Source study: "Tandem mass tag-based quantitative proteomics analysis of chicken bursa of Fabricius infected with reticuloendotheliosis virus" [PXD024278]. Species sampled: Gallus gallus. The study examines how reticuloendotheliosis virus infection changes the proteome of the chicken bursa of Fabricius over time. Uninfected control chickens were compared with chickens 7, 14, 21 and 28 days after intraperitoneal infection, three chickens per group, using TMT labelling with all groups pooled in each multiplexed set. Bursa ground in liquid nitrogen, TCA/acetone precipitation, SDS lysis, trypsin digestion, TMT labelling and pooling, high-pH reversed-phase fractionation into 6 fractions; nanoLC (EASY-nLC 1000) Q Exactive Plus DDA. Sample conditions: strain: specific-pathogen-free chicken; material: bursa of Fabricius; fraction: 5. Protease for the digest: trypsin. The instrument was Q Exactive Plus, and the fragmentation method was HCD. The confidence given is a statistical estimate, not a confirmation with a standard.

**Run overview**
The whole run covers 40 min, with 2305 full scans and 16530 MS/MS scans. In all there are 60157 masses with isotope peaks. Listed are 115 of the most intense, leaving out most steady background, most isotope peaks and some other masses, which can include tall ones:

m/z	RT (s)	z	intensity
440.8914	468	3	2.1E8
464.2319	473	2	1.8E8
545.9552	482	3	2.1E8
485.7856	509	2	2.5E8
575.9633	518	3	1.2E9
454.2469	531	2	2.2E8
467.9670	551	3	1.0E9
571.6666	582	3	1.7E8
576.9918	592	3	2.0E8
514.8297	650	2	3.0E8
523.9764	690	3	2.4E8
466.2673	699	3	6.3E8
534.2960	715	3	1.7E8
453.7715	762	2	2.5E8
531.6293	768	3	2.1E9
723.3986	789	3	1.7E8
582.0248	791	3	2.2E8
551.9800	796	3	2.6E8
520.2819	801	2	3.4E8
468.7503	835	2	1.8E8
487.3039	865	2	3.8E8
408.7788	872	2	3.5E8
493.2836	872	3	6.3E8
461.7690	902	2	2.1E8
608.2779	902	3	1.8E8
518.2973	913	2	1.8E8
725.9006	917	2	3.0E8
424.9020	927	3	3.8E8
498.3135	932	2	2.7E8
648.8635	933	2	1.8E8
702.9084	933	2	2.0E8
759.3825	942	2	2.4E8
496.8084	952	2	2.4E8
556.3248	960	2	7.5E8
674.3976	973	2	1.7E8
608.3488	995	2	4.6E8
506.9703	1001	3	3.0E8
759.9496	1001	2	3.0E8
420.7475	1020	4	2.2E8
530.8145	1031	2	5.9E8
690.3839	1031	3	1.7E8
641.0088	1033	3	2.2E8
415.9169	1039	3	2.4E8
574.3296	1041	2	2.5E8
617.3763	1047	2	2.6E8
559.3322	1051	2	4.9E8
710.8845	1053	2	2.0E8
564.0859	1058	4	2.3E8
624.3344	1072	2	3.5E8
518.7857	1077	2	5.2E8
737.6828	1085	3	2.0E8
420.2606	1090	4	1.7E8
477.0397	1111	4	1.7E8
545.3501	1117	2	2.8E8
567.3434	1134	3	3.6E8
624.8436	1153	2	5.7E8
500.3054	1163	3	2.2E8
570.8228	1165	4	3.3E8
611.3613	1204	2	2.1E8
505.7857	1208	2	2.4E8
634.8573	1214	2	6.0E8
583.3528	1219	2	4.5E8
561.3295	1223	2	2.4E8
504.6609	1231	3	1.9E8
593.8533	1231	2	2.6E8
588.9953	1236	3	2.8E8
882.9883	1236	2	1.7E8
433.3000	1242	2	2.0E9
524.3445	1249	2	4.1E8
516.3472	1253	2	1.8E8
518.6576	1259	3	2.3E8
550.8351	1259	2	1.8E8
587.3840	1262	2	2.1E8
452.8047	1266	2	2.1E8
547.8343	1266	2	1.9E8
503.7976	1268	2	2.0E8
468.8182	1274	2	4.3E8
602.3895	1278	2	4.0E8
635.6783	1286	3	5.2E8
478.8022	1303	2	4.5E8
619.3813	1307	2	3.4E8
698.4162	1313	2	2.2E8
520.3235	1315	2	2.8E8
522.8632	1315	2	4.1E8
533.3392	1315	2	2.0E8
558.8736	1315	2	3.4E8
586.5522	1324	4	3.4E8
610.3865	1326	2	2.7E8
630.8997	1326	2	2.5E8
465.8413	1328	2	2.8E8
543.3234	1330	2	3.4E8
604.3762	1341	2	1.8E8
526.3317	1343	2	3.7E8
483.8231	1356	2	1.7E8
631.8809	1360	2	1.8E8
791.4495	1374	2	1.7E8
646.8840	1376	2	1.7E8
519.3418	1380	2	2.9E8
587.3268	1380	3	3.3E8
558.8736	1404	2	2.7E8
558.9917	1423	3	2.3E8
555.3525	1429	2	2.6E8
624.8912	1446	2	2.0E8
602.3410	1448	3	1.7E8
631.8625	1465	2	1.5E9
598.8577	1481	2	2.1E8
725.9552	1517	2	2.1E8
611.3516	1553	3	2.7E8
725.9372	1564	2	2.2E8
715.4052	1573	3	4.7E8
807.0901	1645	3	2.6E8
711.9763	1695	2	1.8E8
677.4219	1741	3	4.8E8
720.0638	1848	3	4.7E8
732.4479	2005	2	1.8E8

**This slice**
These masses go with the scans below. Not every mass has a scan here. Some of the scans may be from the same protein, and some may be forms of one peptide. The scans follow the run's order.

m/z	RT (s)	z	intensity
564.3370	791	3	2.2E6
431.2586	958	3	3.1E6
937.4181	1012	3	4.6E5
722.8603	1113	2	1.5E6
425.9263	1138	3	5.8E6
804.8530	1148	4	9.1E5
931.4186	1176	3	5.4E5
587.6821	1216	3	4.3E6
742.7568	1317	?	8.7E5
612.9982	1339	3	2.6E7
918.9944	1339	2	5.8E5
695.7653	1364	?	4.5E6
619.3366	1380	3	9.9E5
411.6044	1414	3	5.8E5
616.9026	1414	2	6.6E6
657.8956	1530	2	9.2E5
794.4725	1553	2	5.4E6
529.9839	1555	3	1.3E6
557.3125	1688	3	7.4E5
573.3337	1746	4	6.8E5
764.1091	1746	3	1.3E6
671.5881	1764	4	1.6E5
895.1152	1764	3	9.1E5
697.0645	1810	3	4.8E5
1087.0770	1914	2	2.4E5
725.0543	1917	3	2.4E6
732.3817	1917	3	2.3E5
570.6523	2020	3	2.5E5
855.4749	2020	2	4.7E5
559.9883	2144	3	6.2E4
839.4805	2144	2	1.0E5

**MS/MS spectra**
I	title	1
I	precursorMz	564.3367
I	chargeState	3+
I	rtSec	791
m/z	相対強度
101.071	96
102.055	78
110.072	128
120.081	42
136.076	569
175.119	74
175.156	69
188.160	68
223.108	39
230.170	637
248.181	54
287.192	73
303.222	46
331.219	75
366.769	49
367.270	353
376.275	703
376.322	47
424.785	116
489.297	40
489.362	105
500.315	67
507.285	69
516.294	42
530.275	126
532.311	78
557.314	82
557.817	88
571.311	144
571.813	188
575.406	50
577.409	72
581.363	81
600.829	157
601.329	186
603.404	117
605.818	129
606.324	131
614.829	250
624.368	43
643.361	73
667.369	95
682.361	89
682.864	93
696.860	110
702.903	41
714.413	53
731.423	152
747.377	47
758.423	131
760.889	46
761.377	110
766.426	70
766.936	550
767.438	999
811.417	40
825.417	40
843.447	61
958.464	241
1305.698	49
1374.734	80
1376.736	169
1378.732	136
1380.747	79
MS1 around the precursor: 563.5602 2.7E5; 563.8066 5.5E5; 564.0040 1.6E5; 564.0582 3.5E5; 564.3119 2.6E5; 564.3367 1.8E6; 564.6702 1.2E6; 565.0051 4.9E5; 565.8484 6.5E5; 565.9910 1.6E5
Peptide candidates:
* [TMT6plex]-GGGELAEDK[TMT6plex]K[TMT6plex] (prob. 99%)
Source protein: Enhanced level of genomic instability gene 1 (ATAD5, G1UCX5)
Assignments: y1 376.28, y2++ 367.27, y3++ 424.79, y4++ 489.30, y6++ 581.36, y9++ 702.90, b1 287.19, b4 530.28, b5 643.36, b7 843.45, b8 958.46, b7-H2O 825.42, imm(E) 102.06, whole tag 230.17

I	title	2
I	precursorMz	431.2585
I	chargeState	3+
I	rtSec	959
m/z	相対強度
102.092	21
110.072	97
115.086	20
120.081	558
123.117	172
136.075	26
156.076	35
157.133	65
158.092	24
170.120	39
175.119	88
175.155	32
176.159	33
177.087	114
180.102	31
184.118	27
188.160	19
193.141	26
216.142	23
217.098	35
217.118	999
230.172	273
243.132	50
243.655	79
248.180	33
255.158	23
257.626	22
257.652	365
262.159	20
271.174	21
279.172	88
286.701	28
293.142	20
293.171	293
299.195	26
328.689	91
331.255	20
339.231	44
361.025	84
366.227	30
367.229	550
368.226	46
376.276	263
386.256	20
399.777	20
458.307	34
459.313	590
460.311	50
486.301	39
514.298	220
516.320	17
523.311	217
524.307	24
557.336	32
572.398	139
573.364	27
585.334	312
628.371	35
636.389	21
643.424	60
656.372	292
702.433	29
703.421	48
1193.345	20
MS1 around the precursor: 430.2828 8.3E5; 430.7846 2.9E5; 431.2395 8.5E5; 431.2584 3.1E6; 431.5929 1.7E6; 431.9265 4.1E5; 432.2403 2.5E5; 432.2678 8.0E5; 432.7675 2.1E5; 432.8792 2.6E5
Peptide candidates:
* [TMT6plex]-HFAAIM[Oxidation]K[TMT6plex] (prob. 99%)
Source protein: Acyl-CoA thioesterase 9 (ACOT9, A0A8V0XCS8)
Assignments: y1 376.28, y2 523.31, y2++ 262.16, y3 636.39, b1 367.23, b1++ 184.12, b2 514.30, b2++ 257.65, b3 585.33, b3++ 293.17, b4 656.37, b4++ 328.69, y2-CH4SO 459.31, y3-CH4SO 572.40, a1 339.23, a2 486.30, a3 557.34, imm(H) 110.07, imm(F) 120.08, whole tag 230.17

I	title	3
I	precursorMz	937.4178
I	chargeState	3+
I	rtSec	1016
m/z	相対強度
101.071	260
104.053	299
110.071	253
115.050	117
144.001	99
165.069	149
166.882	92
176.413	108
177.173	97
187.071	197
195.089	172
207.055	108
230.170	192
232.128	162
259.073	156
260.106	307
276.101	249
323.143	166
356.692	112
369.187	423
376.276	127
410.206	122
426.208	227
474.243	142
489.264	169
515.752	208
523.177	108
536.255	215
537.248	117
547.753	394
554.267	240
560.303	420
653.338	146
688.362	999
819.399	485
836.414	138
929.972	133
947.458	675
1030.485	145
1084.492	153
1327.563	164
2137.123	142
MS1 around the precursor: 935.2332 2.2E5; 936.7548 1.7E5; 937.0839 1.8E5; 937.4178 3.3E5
Peptide candidates:
* [TMT6plex]-MQAQMQM[Oxidation]QMQGGEGESSAVQGHNV isolated at M+2 (prob. 85%)
* [TMT6plex]-MQAQMQMQM[Oxidation]QGGEGESSAVQGHNV isolated at M+2 (prob. 15%)
Source protein: Septin-7 (SEPTIN2, A0A8V0ZUU5)
Assignments (best match): y2 232.13, y3 369.19, y4 426.21, y5 554.27, y6 653.34, y11 1084.49, y14 1327.56, b2 489.26, b3 560.30, b4 688.36, b5 819.40, b6 947.46, y5-NH3 537.25, int. GG 115.05, int. GE 187.07, int. GH 195.09, int. QM 260.11, int. QM[Oxidation] 276.10, int. QGH 323.14, imm(Q) 101.07, imm(M) 104.05, imm(H) 110.07, whole tag 230.17

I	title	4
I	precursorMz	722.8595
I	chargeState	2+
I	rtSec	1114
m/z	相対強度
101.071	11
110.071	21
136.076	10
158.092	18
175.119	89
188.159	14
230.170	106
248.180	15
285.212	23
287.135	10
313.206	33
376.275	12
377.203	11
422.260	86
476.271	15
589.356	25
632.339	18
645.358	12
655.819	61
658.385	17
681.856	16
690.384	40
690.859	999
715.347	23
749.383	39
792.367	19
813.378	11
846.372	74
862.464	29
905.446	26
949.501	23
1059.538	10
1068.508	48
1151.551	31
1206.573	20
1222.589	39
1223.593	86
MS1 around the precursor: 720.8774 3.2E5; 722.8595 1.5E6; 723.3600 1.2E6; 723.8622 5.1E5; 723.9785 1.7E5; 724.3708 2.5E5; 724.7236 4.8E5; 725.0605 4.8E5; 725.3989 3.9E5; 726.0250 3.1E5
Peptide candidates:
* [TMT6plex]-M[Oxidation]YLC[Carbamidomethyl]LSQER (prob. 90%)
Source protein: Recombination signal binding protein for immunoglobulin kappa J region (RBPJ, A0A8V0YAI0)
Assignments: y1 175.12, y5 632.34, y6 792.37, y7 905.45, y8 1068.51, b1 377.20, b4 813.38, y1-NH3 158.09, y2-NH3 287.14, b2-CH4SO 476.27, b3-CH4SO 589.36, b4-CH4SO 749.38, b5-CH4SO 862.46, b6-CH4SO 949.50, parent-CH4SO++ 690.86, imm(Q) 101.07, imm(Y) 136.08, whole tag 230.17

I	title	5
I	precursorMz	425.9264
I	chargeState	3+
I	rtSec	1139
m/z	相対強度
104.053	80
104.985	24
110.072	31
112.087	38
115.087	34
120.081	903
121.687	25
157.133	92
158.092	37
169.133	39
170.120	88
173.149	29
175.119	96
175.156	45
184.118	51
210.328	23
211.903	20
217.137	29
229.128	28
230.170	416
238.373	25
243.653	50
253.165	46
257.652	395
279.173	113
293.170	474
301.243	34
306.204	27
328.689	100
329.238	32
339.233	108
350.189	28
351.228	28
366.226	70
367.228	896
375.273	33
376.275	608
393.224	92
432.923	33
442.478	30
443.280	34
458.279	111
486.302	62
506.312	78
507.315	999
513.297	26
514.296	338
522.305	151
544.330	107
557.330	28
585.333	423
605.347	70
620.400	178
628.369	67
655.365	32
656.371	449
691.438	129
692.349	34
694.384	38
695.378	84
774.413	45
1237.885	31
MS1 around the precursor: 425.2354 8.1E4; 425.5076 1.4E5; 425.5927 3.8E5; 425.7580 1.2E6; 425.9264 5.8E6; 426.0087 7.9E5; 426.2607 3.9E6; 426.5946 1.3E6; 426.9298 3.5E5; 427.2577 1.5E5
Against scan 2, the neutral mass is about 16.00 Da lighter. Recurring here: scan 2's b1++, b2, b2++, b3, b3++, b4, b4++ and y1. Shifted by that mass: scan 2's y2 to 507.32, y3 to 620.40.
Peptide candidates:
* [TMT6plex]-HFAAIMK[TMT6plex] (prob. 99%)
Source protein: Acyl-CoA thioesterase 9 (ACOT9, A0A8V0XCS8)
Assignments: y1 376.28, y2 507.32, y3 620.40, y4 691.44, b1 367.23, b1++ 184.12, b2 514.30, b2++ 257.65, b3 585.33, b3++ 293.17, b4 656.37, b4++ 328.69, a1 339.23, a2 486.30, imm(M) 104.05, imm(H) 110.07, imm(F) 120.08, whole tag 230.17

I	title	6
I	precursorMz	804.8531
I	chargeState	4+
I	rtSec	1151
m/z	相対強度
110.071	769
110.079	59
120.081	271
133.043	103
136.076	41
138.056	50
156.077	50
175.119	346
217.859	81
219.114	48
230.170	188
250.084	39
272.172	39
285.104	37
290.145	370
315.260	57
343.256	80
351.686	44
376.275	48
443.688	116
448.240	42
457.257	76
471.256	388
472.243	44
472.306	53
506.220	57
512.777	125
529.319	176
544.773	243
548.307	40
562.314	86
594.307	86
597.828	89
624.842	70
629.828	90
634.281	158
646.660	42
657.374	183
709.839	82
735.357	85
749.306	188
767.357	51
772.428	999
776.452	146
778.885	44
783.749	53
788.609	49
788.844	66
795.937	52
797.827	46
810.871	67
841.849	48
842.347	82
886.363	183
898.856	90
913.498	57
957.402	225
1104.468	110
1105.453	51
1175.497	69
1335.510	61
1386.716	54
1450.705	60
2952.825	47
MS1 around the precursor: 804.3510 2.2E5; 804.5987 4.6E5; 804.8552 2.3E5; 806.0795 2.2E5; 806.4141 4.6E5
Peptide candidates:
* [TMT6plex]-LADAGFHM[Oxidation]VAC[Carbamidomethyl]N[Deamidated]STGTC[Carbamidomethyl]AFAHDQTDDR isolated at M+2 (prob. 90%)
Source protein: BTB domain-containing protein (KCTD12B, A0A1L1RYG0)
Assignments: y1 175.12, y2 290.15, y4 506.22, y5 634.28, y6 749.31, y7 886.36, y7++ 443.69, y8 957.40, y9 1104.47, y10 1175.50, y14++ 797.83, y16++ 898.86, b1 343.26, b3 529.32, b5 657.37, b7++ 471.26, b8++ 544.77, b9++ 594.31, b10++ 629.83, b11++ 709.84, b12++ 767.36, b13++ 810.87, a1 315.26, int. AF 219.11, int. HM[Oxidation] 285.10, imm(H) 110.07, imm(F) 120.08, imm(C(cam)) 133.04, whole tag 230.17

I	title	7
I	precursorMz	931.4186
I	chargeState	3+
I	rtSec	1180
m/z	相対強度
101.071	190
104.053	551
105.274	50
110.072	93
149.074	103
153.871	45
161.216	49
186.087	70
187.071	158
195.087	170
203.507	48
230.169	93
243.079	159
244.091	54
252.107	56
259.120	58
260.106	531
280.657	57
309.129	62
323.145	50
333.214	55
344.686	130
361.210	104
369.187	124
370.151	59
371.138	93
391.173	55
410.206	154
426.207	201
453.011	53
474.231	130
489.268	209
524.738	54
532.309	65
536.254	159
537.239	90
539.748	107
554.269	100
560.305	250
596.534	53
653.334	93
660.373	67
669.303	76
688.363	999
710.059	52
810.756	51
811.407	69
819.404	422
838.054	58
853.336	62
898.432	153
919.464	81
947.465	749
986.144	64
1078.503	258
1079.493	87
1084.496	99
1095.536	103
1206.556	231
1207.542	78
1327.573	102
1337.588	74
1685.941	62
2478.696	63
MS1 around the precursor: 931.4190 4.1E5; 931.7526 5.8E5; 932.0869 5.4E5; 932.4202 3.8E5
Peptide candidates:
* [TMT6plex]-MQAQMQMQMQGGEGESSAVQGHNV (prob. 99%)
Source protein: Septin-7 (SEPTIN2, A0A8V0ZUU5)
Assignments: y3 369.19, y4 426.21, y5 554.27, y6 653.33, y8 811.41, y9 898.43, y11 1084.50, y14 1327.57, b1 361.21, b2 489.27, b3 560.31, b4 688.36, b5 819.40, b6 947.47, b7 1078.50, b8 1206.56, b9 1337.59, y5-NH3 537.24, a1 333.21, a3 532.31, a4 660.37, a6 919.46, int. QG 186.09, int. GE 187.07, int. GH 195.09, int. GGE 244.09, int. HN 252.11, int. QM 260.11, int. GHN 309.13, int. QGH 323.15, imm(Q) 101.07, imm(M) 104.05, imm(H) 110.07, whole tag 230.17

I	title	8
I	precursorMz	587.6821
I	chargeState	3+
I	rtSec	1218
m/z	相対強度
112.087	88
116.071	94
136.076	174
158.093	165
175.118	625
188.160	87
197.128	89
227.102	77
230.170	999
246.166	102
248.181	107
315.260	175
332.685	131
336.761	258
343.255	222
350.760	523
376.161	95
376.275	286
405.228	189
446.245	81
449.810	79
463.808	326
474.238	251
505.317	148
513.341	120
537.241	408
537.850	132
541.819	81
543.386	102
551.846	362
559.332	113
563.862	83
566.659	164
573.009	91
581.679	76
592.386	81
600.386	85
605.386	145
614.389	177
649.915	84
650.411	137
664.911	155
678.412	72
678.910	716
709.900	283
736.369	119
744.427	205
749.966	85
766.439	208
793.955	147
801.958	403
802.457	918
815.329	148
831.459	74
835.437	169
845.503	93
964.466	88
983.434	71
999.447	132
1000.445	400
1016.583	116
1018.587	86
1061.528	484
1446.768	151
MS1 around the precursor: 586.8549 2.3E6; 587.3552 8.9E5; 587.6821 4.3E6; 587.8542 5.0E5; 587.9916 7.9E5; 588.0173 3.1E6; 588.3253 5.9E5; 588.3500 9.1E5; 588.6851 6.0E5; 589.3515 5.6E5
Peptide candidates:
* [TMT6plex]-LK[TMT6plex]PEVTTEMVR (prob. 99%)
Source protein: phosphoinositide 5-phosphatase (INPP5B, A0A8V0YD39)
Assignments: y1 175.12, y3 405.23, y6 736.37, y7 835.44, y8 964.47, y9 1061.53, y10++ 709.90, b1 343.26, b2++ 350.76, b4++ 463.81, b5++ 513.34, b6++ 563.86, b7++ 614.39, b8++ 678.91, b9++ 744.43, b10++ 793.96, y1-NH3 158.09, y8-NH3++ 474.24, b7-H2O++ 605.39, a1 315.26, parent-H2O+++ 581.68, int. PE 227.10, imm(R-NH3) 112.09, whole tag 230.17

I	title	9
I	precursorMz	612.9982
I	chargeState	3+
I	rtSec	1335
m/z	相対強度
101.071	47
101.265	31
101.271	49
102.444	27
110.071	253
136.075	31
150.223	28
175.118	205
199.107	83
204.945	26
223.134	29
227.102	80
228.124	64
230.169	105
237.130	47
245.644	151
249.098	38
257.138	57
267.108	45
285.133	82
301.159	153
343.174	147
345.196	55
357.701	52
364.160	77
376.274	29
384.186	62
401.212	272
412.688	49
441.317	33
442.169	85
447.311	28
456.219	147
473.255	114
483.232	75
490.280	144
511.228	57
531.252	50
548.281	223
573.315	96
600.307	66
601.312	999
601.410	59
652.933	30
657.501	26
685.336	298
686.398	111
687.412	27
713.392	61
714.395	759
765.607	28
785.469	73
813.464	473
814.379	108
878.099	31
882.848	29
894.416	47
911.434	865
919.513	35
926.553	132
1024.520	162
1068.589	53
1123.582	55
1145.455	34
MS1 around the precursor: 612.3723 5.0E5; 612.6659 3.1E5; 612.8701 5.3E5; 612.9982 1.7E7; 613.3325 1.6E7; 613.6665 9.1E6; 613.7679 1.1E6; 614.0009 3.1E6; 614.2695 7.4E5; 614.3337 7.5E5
Peptide candidates:
* [TMT6plex]-DQQLVLPEHFPER (prob. 99%)
Source protein: BTB domain-containing protein (KCTD12B, A0A1L1RYG0)
Assignments: y1 175.12, y3 401.21, y4 548.28, y5 685.34, y5++ 343.17, y6 814.38, y7 911.43, y7++ 456.22, y8 1024.52, y9 1123.58, b1 345.20, b2 473.26, b3 601.31, b4 714.40, b5 813.46, b6 926.55, y3-NH3 384.19, y4-NH3 531.25, y7-NH3 894.42, a3 573.32, a4 686.40, a5 785.47, int. PE-CO 199.11, int. PE 227.10, int. EH-H2O 249.10, int. HF-CO 257.14, int. EH 267.11, int. HF 285.13, int. PEH 364.16, int. PEHF 511.23, imm(Q) 101.07, imm(H) 110.07, whole tag 230.17

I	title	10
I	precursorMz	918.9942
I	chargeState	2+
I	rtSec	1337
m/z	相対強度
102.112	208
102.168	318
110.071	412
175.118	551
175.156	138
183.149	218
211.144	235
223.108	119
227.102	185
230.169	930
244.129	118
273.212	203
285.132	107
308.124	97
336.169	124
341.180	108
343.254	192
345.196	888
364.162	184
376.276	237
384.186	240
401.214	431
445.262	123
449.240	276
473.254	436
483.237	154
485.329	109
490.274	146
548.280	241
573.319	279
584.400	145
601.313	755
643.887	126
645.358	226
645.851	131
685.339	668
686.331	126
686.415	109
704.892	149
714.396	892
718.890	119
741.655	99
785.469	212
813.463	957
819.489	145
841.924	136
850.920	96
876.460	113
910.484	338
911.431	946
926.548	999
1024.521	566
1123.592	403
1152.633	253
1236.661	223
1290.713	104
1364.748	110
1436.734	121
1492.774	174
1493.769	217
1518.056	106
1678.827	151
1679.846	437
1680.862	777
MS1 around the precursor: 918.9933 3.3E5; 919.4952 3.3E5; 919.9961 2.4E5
Same neutral mass as scan 9, in a different charge state and at about the same time. The peaks in common include that scan's b6, y1, y3, y4, y5, y7, y8 and y9.
Peptide candidates:
* [TMT6plex]-DQQLVLPEHFPER (prob. 99%)
Source protein: BTB domain-containing protein (KCTD12B, A0A1L1RYG0)
Assignments: y1 175.12, y3 401.21, y4 548.28, y5 685.34, y7 911.43, y8 1024.52, y9 1123.59, y10 1236.66, y12 1492.77, b1 345.20, b2 473.25, b3 601.31, b4 714.40, b5 813.46, b6 926.55, b8 1152.63, b9++ 645.36, b10++ 718.89, y3-NH3 384.19, a2 445.26, a3 573.32, a5 785.47, parent-NH3++ 910.48, int. LP-CO 183.15, int. LP 211.14, int. PE 227.10, int. HF 285.13, int. PEH 364.16, imm(H) 110.07, whole tag 230.17, y12 13C 1493.77

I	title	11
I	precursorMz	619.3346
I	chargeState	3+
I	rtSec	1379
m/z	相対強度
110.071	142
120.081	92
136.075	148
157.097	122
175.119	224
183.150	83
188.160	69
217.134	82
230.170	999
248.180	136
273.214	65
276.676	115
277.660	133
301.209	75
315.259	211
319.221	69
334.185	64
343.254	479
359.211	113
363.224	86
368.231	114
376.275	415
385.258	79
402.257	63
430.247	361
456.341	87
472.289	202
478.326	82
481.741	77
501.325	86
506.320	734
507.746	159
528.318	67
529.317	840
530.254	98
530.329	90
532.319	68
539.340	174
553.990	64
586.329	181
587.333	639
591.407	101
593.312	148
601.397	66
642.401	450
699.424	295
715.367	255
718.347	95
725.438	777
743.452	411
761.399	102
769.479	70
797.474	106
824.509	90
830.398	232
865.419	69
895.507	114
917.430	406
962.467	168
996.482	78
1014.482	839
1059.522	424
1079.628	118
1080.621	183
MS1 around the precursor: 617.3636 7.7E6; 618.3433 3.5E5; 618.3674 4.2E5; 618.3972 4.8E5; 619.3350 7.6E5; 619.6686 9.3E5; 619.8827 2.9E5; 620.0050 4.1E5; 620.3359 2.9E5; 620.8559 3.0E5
Peptide candidates:
* [TMT6plex]-AEVITVPSDENSPIR (prob. 99%)
Source protein: Enhanced level of genomic instability gene 1 (ATAD5, G1UCX5)
Assignments: y1 175.12, y3 385.26, y4 472.29, y5 586.33, y6 715.37, y7 830.40, y8 917.43, y9 1014.48, y9++ 507.75, b1 301.21, b2 430.25, b3 529.32, b4 642.40, b5 743.45, y3-NH3 368.23, b5-H2O 725.44, b6-H2O 824.51, a1 273.21, a2 402.26, a3 501.33, whole tag 230.17

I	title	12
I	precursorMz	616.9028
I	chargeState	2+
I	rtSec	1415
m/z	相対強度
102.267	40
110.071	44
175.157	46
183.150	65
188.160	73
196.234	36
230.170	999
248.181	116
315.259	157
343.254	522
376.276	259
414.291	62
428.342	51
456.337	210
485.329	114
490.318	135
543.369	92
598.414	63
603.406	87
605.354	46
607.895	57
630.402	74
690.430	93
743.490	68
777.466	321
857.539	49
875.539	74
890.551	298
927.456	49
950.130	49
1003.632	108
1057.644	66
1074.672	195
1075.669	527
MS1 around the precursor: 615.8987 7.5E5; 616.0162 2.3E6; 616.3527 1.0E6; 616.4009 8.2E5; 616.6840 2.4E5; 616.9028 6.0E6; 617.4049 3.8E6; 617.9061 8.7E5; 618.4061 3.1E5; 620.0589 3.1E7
Peptide candidates:
* [TMT6plex]-LISSLNK[TMT6plex] (prob. 99%)
Source protein: Macrophage mannose receptor 1 (MMR1L4, A0A8V0XKK8)
Assignments: y1 376.28, y2 490.32, y3 603.41, y4 690.43, y5 777.47, y6 890.55, b1 343.25, b2 456.34, b3 543.37, b4 630.40, b5 743.49, a1 315.26, a2 428.34, parent-H2O++ 607.90, whole tag 230.17

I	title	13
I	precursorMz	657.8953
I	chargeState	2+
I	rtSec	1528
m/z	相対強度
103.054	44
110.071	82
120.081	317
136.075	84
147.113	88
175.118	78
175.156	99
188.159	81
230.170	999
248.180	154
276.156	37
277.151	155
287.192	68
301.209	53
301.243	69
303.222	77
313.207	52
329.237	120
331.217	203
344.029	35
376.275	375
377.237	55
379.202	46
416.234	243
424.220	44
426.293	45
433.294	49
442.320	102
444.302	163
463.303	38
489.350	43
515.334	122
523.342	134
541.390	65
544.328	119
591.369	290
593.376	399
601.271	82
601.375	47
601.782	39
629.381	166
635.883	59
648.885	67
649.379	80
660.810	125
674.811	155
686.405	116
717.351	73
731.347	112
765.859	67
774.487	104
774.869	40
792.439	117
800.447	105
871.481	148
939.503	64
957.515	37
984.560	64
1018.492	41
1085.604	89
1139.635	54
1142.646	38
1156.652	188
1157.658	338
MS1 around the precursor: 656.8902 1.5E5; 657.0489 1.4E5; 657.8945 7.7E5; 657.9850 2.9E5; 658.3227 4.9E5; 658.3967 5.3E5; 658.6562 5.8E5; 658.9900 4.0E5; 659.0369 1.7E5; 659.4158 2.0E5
Peptide candidates:
* [TMT6plex]-TLANYFK[TMT6plex] (prob. 99%)
Source protein: Enhanced level of genomic instability gene 1 (ATAD5, G1UCX5)
Assignments: y1 376.28, y2 523.34, y3 686.41, y4 800.45, y5 871.48, y6 984.56, b1 331.22, b2 444.30, b3 515.33, b4 629.38, b5 792.44, b6 939.50, b2-H2O 426.29, a1 303.22, parent-H2O++ 648.89, parent-NH3++ 649.38, imm(F) 120.08, imm(Y) 136.08, whole tag 230.17

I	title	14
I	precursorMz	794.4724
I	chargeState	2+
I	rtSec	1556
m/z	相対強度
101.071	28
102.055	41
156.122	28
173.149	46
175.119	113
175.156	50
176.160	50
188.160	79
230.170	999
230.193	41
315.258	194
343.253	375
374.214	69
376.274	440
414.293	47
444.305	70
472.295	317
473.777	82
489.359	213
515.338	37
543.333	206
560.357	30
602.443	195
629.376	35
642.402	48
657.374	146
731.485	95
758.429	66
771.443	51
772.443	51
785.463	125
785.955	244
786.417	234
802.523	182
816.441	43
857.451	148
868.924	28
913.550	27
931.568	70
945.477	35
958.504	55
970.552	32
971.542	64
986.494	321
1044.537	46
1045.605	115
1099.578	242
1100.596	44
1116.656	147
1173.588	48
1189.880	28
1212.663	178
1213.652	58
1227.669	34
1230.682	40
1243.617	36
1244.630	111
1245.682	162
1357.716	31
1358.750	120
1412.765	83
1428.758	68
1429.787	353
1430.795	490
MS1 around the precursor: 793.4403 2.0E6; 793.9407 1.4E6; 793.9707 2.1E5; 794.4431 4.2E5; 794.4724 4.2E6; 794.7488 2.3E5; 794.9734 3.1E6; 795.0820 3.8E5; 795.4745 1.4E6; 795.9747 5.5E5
Peptide candidates:
* [TMT6plex]-LEANEAELLK[TMT6plex] (prob. 99%)
Source protein: Polymerase I and transcript release factor (PTRF, A0A8V0ZPB6)
Assignments: y1 376.27, y2 489.36, y3 602.44, y4 731.49, y5 802.52, y6 931.57, y7 1045.61, y9 1245.68, b1 343.25, b2 472.30, b3 543.33, b4 657.37, b5 786.42, b6 857.45, b7 986.49, b8 1099.58, b9 1212.66, y6-H2O 913.55, y9-H2O 1227.67, a1 315.26, a2 444.31, a3 515.34, a4 629.38, a7 958.50, parent-H2O++ 785.46, parent-NH3++ 785.96, imm(E) 102.06, whole tag 230.17

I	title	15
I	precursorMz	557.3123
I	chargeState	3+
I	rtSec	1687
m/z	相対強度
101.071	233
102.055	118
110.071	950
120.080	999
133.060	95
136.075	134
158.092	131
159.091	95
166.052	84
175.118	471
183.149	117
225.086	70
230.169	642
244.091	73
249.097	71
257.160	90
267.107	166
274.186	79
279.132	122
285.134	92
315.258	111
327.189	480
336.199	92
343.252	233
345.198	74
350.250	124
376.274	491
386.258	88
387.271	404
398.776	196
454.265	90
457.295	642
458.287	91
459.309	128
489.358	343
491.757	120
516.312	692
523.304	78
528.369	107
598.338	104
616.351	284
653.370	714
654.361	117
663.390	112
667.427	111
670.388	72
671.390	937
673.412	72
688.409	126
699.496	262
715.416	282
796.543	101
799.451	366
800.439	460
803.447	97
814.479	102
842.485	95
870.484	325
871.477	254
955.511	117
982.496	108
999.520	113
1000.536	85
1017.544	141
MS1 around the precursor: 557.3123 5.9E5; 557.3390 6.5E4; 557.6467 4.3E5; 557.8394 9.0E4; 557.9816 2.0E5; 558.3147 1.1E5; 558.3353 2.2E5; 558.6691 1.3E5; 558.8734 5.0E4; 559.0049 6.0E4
Peptide candidates:
* [TMT6plex]-LNVDQAFHELVR (prob. 99%)
Source protein: Related RAS viral (r-ras) oncogene homolog (RRAS, Q5ZIW8)
Assignments: y1 175.12, y2 274.19, y3 387.27, y4 516.31, y5 653.37, y5++ 327.19, y6 800.44, y7 871.48, b1 343.25, b2 457.30, b4 671.39, b5 799.45, b6 870.48, b7 1017.54, y1-NH3 158.09, y2-NH3 257.16, y8-NH3++ 491.76, b4-NH3 654.36, a1 315.26, a3 528.37, a6 842.49, int. DQ 244.09, int. HE-H2O 249.10, int. HE 267.11, int. FH 285.13, imm(Q) 101.07, imm(E) 102.06, imm(H) 110.07, imm(F) 120.08, whole tag 230.17

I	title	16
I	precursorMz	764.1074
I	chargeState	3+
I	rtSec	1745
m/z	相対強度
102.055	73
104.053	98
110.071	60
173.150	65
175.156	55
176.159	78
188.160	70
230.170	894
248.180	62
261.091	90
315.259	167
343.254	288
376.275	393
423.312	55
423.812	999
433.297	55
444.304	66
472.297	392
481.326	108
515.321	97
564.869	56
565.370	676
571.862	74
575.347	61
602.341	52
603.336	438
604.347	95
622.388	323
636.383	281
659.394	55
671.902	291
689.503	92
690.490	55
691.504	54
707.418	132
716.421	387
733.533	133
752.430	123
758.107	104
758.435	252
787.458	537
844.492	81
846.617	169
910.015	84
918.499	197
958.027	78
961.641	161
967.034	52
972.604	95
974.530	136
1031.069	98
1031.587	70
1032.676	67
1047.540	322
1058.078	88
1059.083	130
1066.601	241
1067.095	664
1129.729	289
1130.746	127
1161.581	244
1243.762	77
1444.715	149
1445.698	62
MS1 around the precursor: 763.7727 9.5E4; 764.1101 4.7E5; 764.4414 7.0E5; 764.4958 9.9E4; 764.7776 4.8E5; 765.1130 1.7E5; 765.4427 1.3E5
Peptide candidates:
* [TMT6plex]-LEMIAMENPADLK[TMT6plex]K[TMT6plex] (prob. 99%)
Source protein: Ubiquitin-protein ligase E3A (UBE3A, A0A8V0YL05)
Assignments: y1 376.28, y2 733.53, y3 846.62, y3++ 423.81, y4 961.64, y4++ 481.33, y5 1032.68, y6 1129.73, y6++ 565.37, y7++ 622.39, y9++ 752.43, y11++ 844.49, y12++ 910.02, y13++ 974.53, b1 343.25, b2 472.30, b3 603.34, b4 716.42, b5 787.46, b6 918.50, b7 1047.54, b8 1161.58, b13++ 958.03, a1 315.26, a2 444.30, a3 575.35, parent-H2O+++ 758.11, parent-NH3+++ 758.44, int. EM 261.09, imm(E) 102.06, imm(M) 104.05, whole tag 230.17

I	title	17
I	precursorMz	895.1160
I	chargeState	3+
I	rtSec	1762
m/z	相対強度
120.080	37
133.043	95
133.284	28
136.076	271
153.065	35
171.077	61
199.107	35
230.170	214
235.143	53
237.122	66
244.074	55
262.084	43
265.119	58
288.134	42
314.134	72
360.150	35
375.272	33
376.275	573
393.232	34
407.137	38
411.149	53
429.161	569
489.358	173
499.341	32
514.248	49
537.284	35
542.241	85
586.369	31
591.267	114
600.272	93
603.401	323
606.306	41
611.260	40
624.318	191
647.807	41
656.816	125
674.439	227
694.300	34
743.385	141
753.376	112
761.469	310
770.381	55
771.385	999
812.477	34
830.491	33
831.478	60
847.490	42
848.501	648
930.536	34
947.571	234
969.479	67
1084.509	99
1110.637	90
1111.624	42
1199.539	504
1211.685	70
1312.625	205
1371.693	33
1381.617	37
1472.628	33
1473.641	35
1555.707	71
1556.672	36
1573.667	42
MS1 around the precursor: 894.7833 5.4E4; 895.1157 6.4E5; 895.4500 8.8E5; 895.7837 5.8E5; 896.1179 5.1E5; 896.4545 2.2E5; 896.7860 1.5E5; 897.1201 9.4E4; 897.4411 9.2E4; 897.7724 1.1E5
Peptide candidates:
* [TMT6plex]-YGSSFPTDDLC[Carbamidomethyl]TYVSSANIK[TMT6plex] (prob. 99%)
Source protein: Histamine N-methyltransferase (HNMT, A0A8V0XW64)
Assignments: y1 376.28, y2 489.36, y3 603.40, y4 674.44, y5 761.47, y6 848.50, y7 947.57, y8 1110.64, y9 1211.69, y10 1371.69, b1 393.23, b3 537.28, b4 624.32, b5 771.39, b7 969.48, b8 1084.51, b9 1199.54, b10 1312.63, y3-NH3 586.37, y6-H2O 830.49, y6-NH3 831.48, y7-NH3 930.54, b4-H2O 606.31, b5-H2O 753.38, b12-H2O 1555.71, a5 743.39, int. PT 199.11, int. TY-CO 237.12, int. C[Carbamidomethyl]T-H2O 244.07, int. C[Carbamidomethyl]T 262.08, int. TY 265.12, int. PTD 314.13, int. SSAN 360.15, int. PTDD 429.16, int. PTDDL 542.24, imm(F) 120.08, imm(C(cam)) 133.04, imm(Y) 136.08, whole tag 230.17

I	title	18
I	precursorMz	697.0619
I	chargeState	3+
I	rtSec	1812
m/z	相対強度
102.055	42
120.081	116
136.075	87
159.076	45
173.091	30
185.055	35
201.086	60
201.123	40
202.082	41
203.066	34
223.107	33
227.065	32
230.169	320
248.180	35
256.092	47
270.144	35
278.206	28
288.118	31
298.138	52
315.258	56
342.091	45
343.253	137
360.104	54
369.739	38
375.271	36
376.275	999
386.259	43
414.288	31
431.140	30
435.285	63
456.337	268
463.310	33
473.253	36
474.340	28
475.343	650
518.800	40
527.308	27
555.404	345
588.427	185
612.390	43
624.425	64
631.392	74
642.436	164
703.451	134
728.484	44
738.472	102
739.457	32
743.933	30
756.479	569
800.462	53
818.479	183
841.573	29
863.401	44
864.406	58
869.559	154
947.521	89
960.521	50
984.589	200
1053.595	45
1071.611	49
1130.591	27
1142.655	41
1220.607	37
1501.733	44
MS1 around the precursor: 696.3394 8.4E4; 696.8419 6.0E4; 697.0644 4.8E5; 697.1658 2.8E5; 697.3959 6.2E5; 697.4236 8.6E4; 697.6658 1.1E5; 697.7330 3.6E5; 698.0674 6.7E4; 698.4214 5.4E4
Peptide candidates:
* [TMT6plex]-ILVSNIDSAEDDLVK[TMT6plex] (prob. 99%)
Source protein: Nesprin-2 (SYNE2, A0A8V0YVI8)
Assignments: y1 376.28, y2 475.34, y3 588.43, y4 703.45, y5 818.48, y6 947.52, y9 1220.61, b1 343.25, b2 456.34, b3 555.40, b4 642.44, b5 756.48, b6 869.56, b7 984.59, b8 1071.61, b9 1142.66, y5-H2O 800.46, b4-H2O 624.43, b5-H2O 738.47, b5-NH3 739.46, a1 315.26, a5 728.48, a6 841.57, int. SA 159.08, int. AE-CO 173.09, int. DS-H2O 185.06, int. AE 201.09, int. SN 202.08, int. DS 203.07, int. SAE 288.12, int. EDD-H2O 342.09, int. EDD 360.10, int. AEDD 431.14, imm(E) 102.06, whole tag 230.17

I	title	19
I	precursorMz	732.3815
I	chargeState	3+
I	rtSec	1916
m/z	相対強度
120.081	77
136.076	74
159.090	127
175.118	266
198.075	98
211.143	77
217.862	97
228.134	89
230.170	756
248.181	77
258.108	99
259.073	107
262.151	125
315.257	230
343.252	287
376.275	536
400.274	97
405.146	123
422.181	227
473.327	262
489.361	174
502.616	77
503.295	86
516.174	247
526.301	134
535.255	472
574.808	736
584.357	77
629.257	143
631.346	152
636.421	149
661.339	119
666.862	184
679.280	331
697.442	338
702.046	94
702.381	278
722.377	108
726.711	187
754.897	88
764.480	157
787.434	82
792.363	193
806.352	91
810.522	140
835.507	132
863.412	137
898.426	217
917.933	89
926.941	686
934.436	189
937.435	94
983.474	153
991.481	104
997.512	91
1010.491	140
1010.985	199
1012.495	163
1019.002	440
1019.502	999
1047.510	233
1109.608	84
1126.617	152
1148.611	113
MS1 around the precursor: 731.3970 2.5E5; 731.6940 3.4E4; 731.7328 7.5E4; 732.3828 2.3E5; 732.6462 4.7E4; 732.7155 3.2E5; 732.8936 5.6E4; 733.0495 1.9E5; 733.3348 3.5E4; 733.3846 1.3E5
Peptide candidates:
* [TMT6plex]-IGPSILNSDLAALGAEC[Carbamidomethyl]SR and a sodium ion in place of a proton (+21.982 Da), position not fixed by the fragments (prob. 90%)
Source protein: Ribulose-phosphate 3-epimerase (RPEL1, A0A8V0Y4F2)
Assignments: y1 175.12, y2 262.15, y3 422.18, y6 679.28, y7 792.36, y9 934.44, y10 1047.51, y17++ 898.43, y18++ 926.94, b1 343.25, b2 400.27, b4 584.36, b5 697.44, b6 810.52, b9 1148.61, y18-H2O++ 917.93, a1 315.26, int. GAE 258.11, whole tag 230.17

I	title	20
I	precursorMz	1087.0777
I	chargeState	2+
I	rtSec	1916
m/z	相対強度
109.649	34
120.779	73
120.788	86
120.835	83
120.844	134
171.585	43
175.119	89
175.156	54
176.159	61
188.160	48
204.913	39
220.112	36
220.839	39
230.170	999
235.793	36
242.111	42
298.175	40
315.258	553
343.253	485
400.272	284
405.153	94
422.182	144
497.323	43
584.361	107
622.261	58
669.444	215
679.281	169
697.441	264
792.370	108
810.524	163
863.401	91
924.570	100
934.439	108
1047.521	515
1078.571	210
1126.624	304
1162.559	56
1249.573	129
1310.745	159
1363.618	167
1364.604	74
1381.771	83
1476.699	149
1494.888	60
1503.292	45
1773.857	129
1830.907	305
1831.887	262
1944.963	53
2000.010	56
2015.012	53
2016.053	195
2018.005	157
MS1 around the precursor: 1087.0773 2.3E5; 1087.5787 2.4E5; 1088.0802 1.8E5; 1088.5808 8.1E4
Compared with scan 19, this peptide measures about 21.98 Da lighter. The peaks in common include scan 19's b5, b6, y1, y3, y6, y7, y9 and y10. Shifted by that mass: scan 19's b9 to 1126.62.
Peptide candidates:
* [TMT6plex]-IGPSILNSDLAALGAEC[Carbamidomethyl]SR (prob. 99%)
Source protein: Ribulose-phosphate 3-epimerase (RPEL1, A0A8V0Y4F2)
Assignments: y1 175.12, y3 422.18, y5 622.26, y6 679.28, y7 792.37, y8 863.40, y9 934.44, y10 1047.52, y11 1162.56, y12 1249.57, y13 1363.62, y14 1476.70, y17 1773.86, y18 1830.91, b1 343.25, b2 400.27, b3 497.32, b4 584.36, b5 697.44, b6 810.52, b7 924.57, b9 1126.62, b11 1310.75, b12 1381.77, b13 1494.89, y3-NH3 405.15, a1 315.26, a5 669.44, parent-NH3++ 1078.57, int. GPS 242.11, int. PSI 298.18, whole tag 230.17

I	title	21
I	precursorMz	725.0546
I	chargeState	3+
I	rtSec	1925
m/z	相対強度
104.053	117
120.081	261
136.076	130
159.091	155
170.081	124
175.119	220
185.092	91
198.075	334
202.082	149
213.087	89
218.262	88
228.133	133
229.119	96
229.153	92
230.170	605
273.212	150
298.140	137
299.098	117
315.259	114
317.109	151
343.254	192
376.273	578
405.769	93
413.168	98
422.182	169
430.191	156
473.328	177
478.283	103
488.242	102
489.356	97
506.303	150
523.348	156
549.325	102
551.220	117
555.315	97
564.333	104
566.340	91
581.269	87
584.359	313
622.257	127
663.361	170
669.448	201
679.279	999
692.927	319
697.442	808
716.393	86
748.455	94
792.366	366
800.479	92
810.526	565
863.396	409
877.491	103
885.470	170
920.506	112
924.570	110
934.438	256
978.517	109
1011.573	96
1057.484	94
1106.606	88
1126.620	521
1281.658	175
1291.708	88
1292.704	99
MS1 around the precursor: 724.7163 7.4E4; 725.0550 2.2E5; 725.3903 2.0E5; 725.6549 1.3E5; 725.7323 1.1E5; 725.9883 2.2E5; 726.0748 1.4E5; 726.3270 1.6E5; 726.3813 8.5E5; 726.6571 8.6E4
Same neutral mass as scan 20, at another charge and at about the same time. Recurring here: that scan's b9, y1, y3, y5, y6, y7, y8 and y9.
Peptide candidates:
* [TMT6plex]-IGPSILNSDLAALGAEC[Carbamidomethyl]SR (prob. 99%)
Source protein: Ribulose-phosphate 3-epimerase (RPEL1, A0A8V0Y4F2)
Assignments: y1 175.12, y3 422.18, y4 551.22, y5 622.26, y6 679.28, y7 792.37, y8 863.40, y9 934.44, b1 343.25, b4 584.36, b5 697.44, b6 810.53, b7 924.57, b9 1126.62, a1 315.26, a5 669.45, int. PS 185.09, int. NS 202.08, int. LN 228.13, int. DL 229.12, int. NSD-H2O 299.10, int. NSD 317.11, int. LNSD 430.19, whole tag 230.17

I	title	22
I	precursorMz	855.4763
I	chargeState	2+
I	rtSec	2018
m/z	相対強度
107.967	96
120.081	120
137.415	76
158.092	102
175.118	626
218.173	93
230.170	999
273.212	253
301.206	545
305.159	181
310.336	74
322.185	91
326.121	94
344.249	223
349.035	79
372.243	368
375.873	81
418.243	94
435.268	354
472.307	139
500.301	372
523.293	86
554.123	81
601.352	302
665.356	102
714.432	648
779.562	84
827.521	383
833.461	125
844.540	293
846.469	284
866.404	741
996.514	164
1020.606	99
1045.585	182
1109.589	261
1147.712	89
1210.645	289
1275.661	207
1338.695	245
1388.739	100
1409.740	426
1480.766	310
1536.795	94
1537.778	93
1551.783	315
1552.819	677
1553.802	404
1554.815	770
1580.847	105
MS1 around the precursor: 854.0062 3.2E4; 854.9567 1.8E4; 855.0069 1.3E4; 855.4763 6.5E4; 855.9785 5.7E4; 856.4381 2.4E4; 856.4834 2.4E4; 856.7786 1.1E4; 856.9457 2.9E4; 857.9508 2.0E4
Peptide candidates:
* [TMT6plex]-AAQTLLW[Dioxidation]TELFR (prob. 90%)
Source protein: NADH dehydrogenase [ubiquinone] iron-sulfur protein 8, mitochondrial (NDUFS8, A0A8V0ZIP4)
Assignments: y1 175.12, y2 322.19, y3 435.27, y5 665.36, y7 996.51, y8 1109.59, y9 1210.65, y10 1338.70, y11 1409.74, b1 301.21, b2 372.24, b3 500.30, b4 601.35, b5 714.43, b6 827.52, b7 1045.59, b9 1275.66, b10 1388.74, y1-NH3 158.09, y2-NH3 305.16, y3-NH3 418.24, y6-NH3 866.40, a1 273.21, a2 344.25, a3 472.31, parent-H2O++ 846.47, imm(F) 120.08, whole tag 230.17

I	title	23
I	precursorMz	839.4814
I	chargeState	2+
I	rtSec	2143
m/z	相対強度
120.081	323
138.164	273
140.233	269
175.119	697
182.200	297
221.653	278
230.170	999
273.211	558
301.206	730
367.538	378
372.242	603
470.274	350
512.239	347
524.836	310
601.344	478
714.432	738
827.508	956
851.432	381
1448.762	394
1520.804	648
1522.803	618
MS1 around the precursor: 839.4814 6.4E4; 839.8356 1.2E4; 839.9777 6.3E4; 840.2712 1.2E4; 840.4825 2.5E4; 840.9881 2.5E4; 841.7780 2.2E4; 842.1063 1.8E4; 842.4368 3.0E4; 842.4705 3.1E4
Relative to scan 22, the neutral mass is about 31.99 Da lighter. Recurring here: scan 22's b1, b2, b4, b5, b6 and y1.
Peptide candidates:
* [TMT6plex]-AAQTLLWTELFR (prob. 99%)
Source protein: NADH dehydrogenase [ubiquinone] iron-sulfur protein 8, mitochondrial (NDUFS8, A0A8V0ZIP4)
Assignments: y1 175.12, y6 851.43, b1 301.21, b2 372.24, b4 601.34, b5 714.43, b6 827.51, a1 273.21, imm(F) 120.08, whole tag 230.17

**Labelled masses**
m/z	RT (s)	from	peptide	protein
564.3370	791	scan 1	[TMT6plex]-GGGELAEDK[TMT6plex]K[TMT6plex]	ATAD5
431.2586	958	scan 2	[TMT6plex]-HFAAIM[Oxidation]K[TMT6plex]	ACOT9
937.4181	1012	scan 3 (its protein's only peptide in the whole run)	[TMT6plex]-MQAQMQM[Oxidation]QMQGGEGESSAVQGHNV isolated at M+2 (site uncertain)	SEPTIN2 (rests on one peptide)
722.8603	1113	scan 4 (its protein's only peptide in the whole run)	[TMT6plex]-M[Oxidation]YLC[Carbamidomethyl]LSQER	RBPJ (rests on one peptide)
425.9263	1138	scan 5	[TMT6plex]-HFAAIMK[TMT6plex]	ACOT9
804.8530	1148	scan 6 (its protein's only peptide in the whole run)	[TMT6plex]-LADAGFHM[Oxidation]VAC[Carbamidomethyl]N[Deamidated]STGTC[Carbamidomethyl]AFAHDQTDDR isolated at M+2	KCTD12B (rests on one peptide)
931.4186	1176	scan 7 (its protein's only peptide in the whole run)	[TMT6plex]-MQAQMQMQMQGGEGESSAVQGHNV	SEPTIN2 (rests on one peptide)
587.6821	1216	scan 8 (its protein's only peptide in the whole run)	[TMT6plex]-LK[TMT6plex]PEVTTEMVR	INPP5B (rests on one peptide)
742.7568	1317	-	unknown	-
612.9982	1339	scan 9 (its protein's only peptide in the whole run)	[TMT6plex]-DQQLVLPEHFPER	KCTD12B (rests on one peptide)
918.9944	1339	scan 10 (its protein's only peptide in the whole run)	[TMT6plex]-DQQLVLPEHFPER	KCTD12B (rests on one peptide)
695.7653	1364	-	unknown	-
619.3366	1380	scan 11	[TMT6plex]-AEVITVPSDENSPIR	ATAD5
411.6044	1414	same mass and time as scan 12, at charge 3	[TMT6plex]-LISSLNK[TMT6plex]	MMR1L4
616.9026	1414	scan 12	[TMT6plex]-LISSLNK[TMT6plex]	MMR1L4
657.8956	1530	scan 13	[TMT6plex]-TLANYFK[TMT6plex]	ATAD5
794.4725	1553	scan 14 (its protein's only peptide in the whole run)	[TMT6plex]-LEANEAELLK[TMT6plex]	PTRF (rests on one peptide)
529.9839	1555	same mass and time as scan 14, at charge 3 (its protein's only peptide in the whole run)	[TMT6plex]-LEANEAELLK[TMT6plex]	PTRF (rests on one peptide)
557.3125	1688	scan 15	[TMT6plex]-LNVDQAFHELVR	RRAS
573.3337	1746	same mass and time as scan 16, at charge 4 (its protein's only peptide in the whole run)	[TMT6plex]-LEMIAMENPADLK[TMT6plex]K[TMT6plex]	UBE3A (rests on one peptide)
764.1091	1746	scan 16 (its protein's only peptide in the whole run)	[TMT6plex]-LEMIAMENPADLK[TMT6plex]K[TMT6plex]	UBE3A (rests on one peptide)
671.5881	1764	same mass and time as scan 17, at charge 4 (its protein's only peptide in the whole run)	[TMT6plex]-YGSSFPTDDLC[Carbamidomethyl]TYVSSANIK[TMT6plex]	HNMT (rests on one peptide)
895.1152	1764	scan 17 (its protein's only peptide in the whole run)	[TMT6plex]-YGSSFPTDDLC[Carbamidomethyl]TYVSSANIK[TMT6plex]	HNMT (rests on one peptide)
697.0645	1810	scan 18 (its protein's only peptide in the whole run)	[TMT6plex]-ILVSNIDSAEDDLVK[TMT6plex]	SYNE2 (rests on one peptide)
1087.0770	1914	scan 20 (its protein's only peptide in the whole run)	[TMT6plex]-IGPSILNSDLAALGAEC[Carbamidomethyl]SR	RPEL1 (rests on one peptide)
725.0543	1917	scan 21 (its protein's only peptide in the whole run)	[TMT6plex]-IGPSILNSDLAALGAEC[Carbamidomethyl]SR	RPEL1 (rests on one peptide)
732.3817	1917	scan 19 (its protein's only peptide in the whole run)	[TMT6plex]-IGPSILNSDLAALGAEC[Carbamidomethyl]SR with a sodium ion in place of a proton (+21.982 Da) (unlocalised)	RPEL1 (rests on one peptide)
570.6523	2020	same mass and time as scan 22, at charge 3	[TMT6plex]-AAQTLLW[Dioxidation]TELFR	NDUFS8
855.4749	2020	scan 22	[TMT6plex]-AAQTLLW[Dioxidation]TELFR	NDUFS8
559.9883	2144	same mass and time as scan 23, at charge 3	[TMT6plex]-AAQTLLWTELFR	NDUFS8
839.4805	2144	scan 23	[TMT6plex]-AAQTLLWTELFR	NDUFS8

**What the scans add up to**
- Scans 1, 11 and 13: 3 peptides of Enhanced level of genomic instability gene 1 (ATAD5, G1UCX5). These scans cover residues 153-162, 599-613 and 1220-1226 of its 1816 residues.
- Scans 6, 9 and 10: 2 peptides of BTB domain-containing protein (KCTD12B, A0A1L1RYG0). These scans cover residues 84-96 and 255-281 of its 294 residues.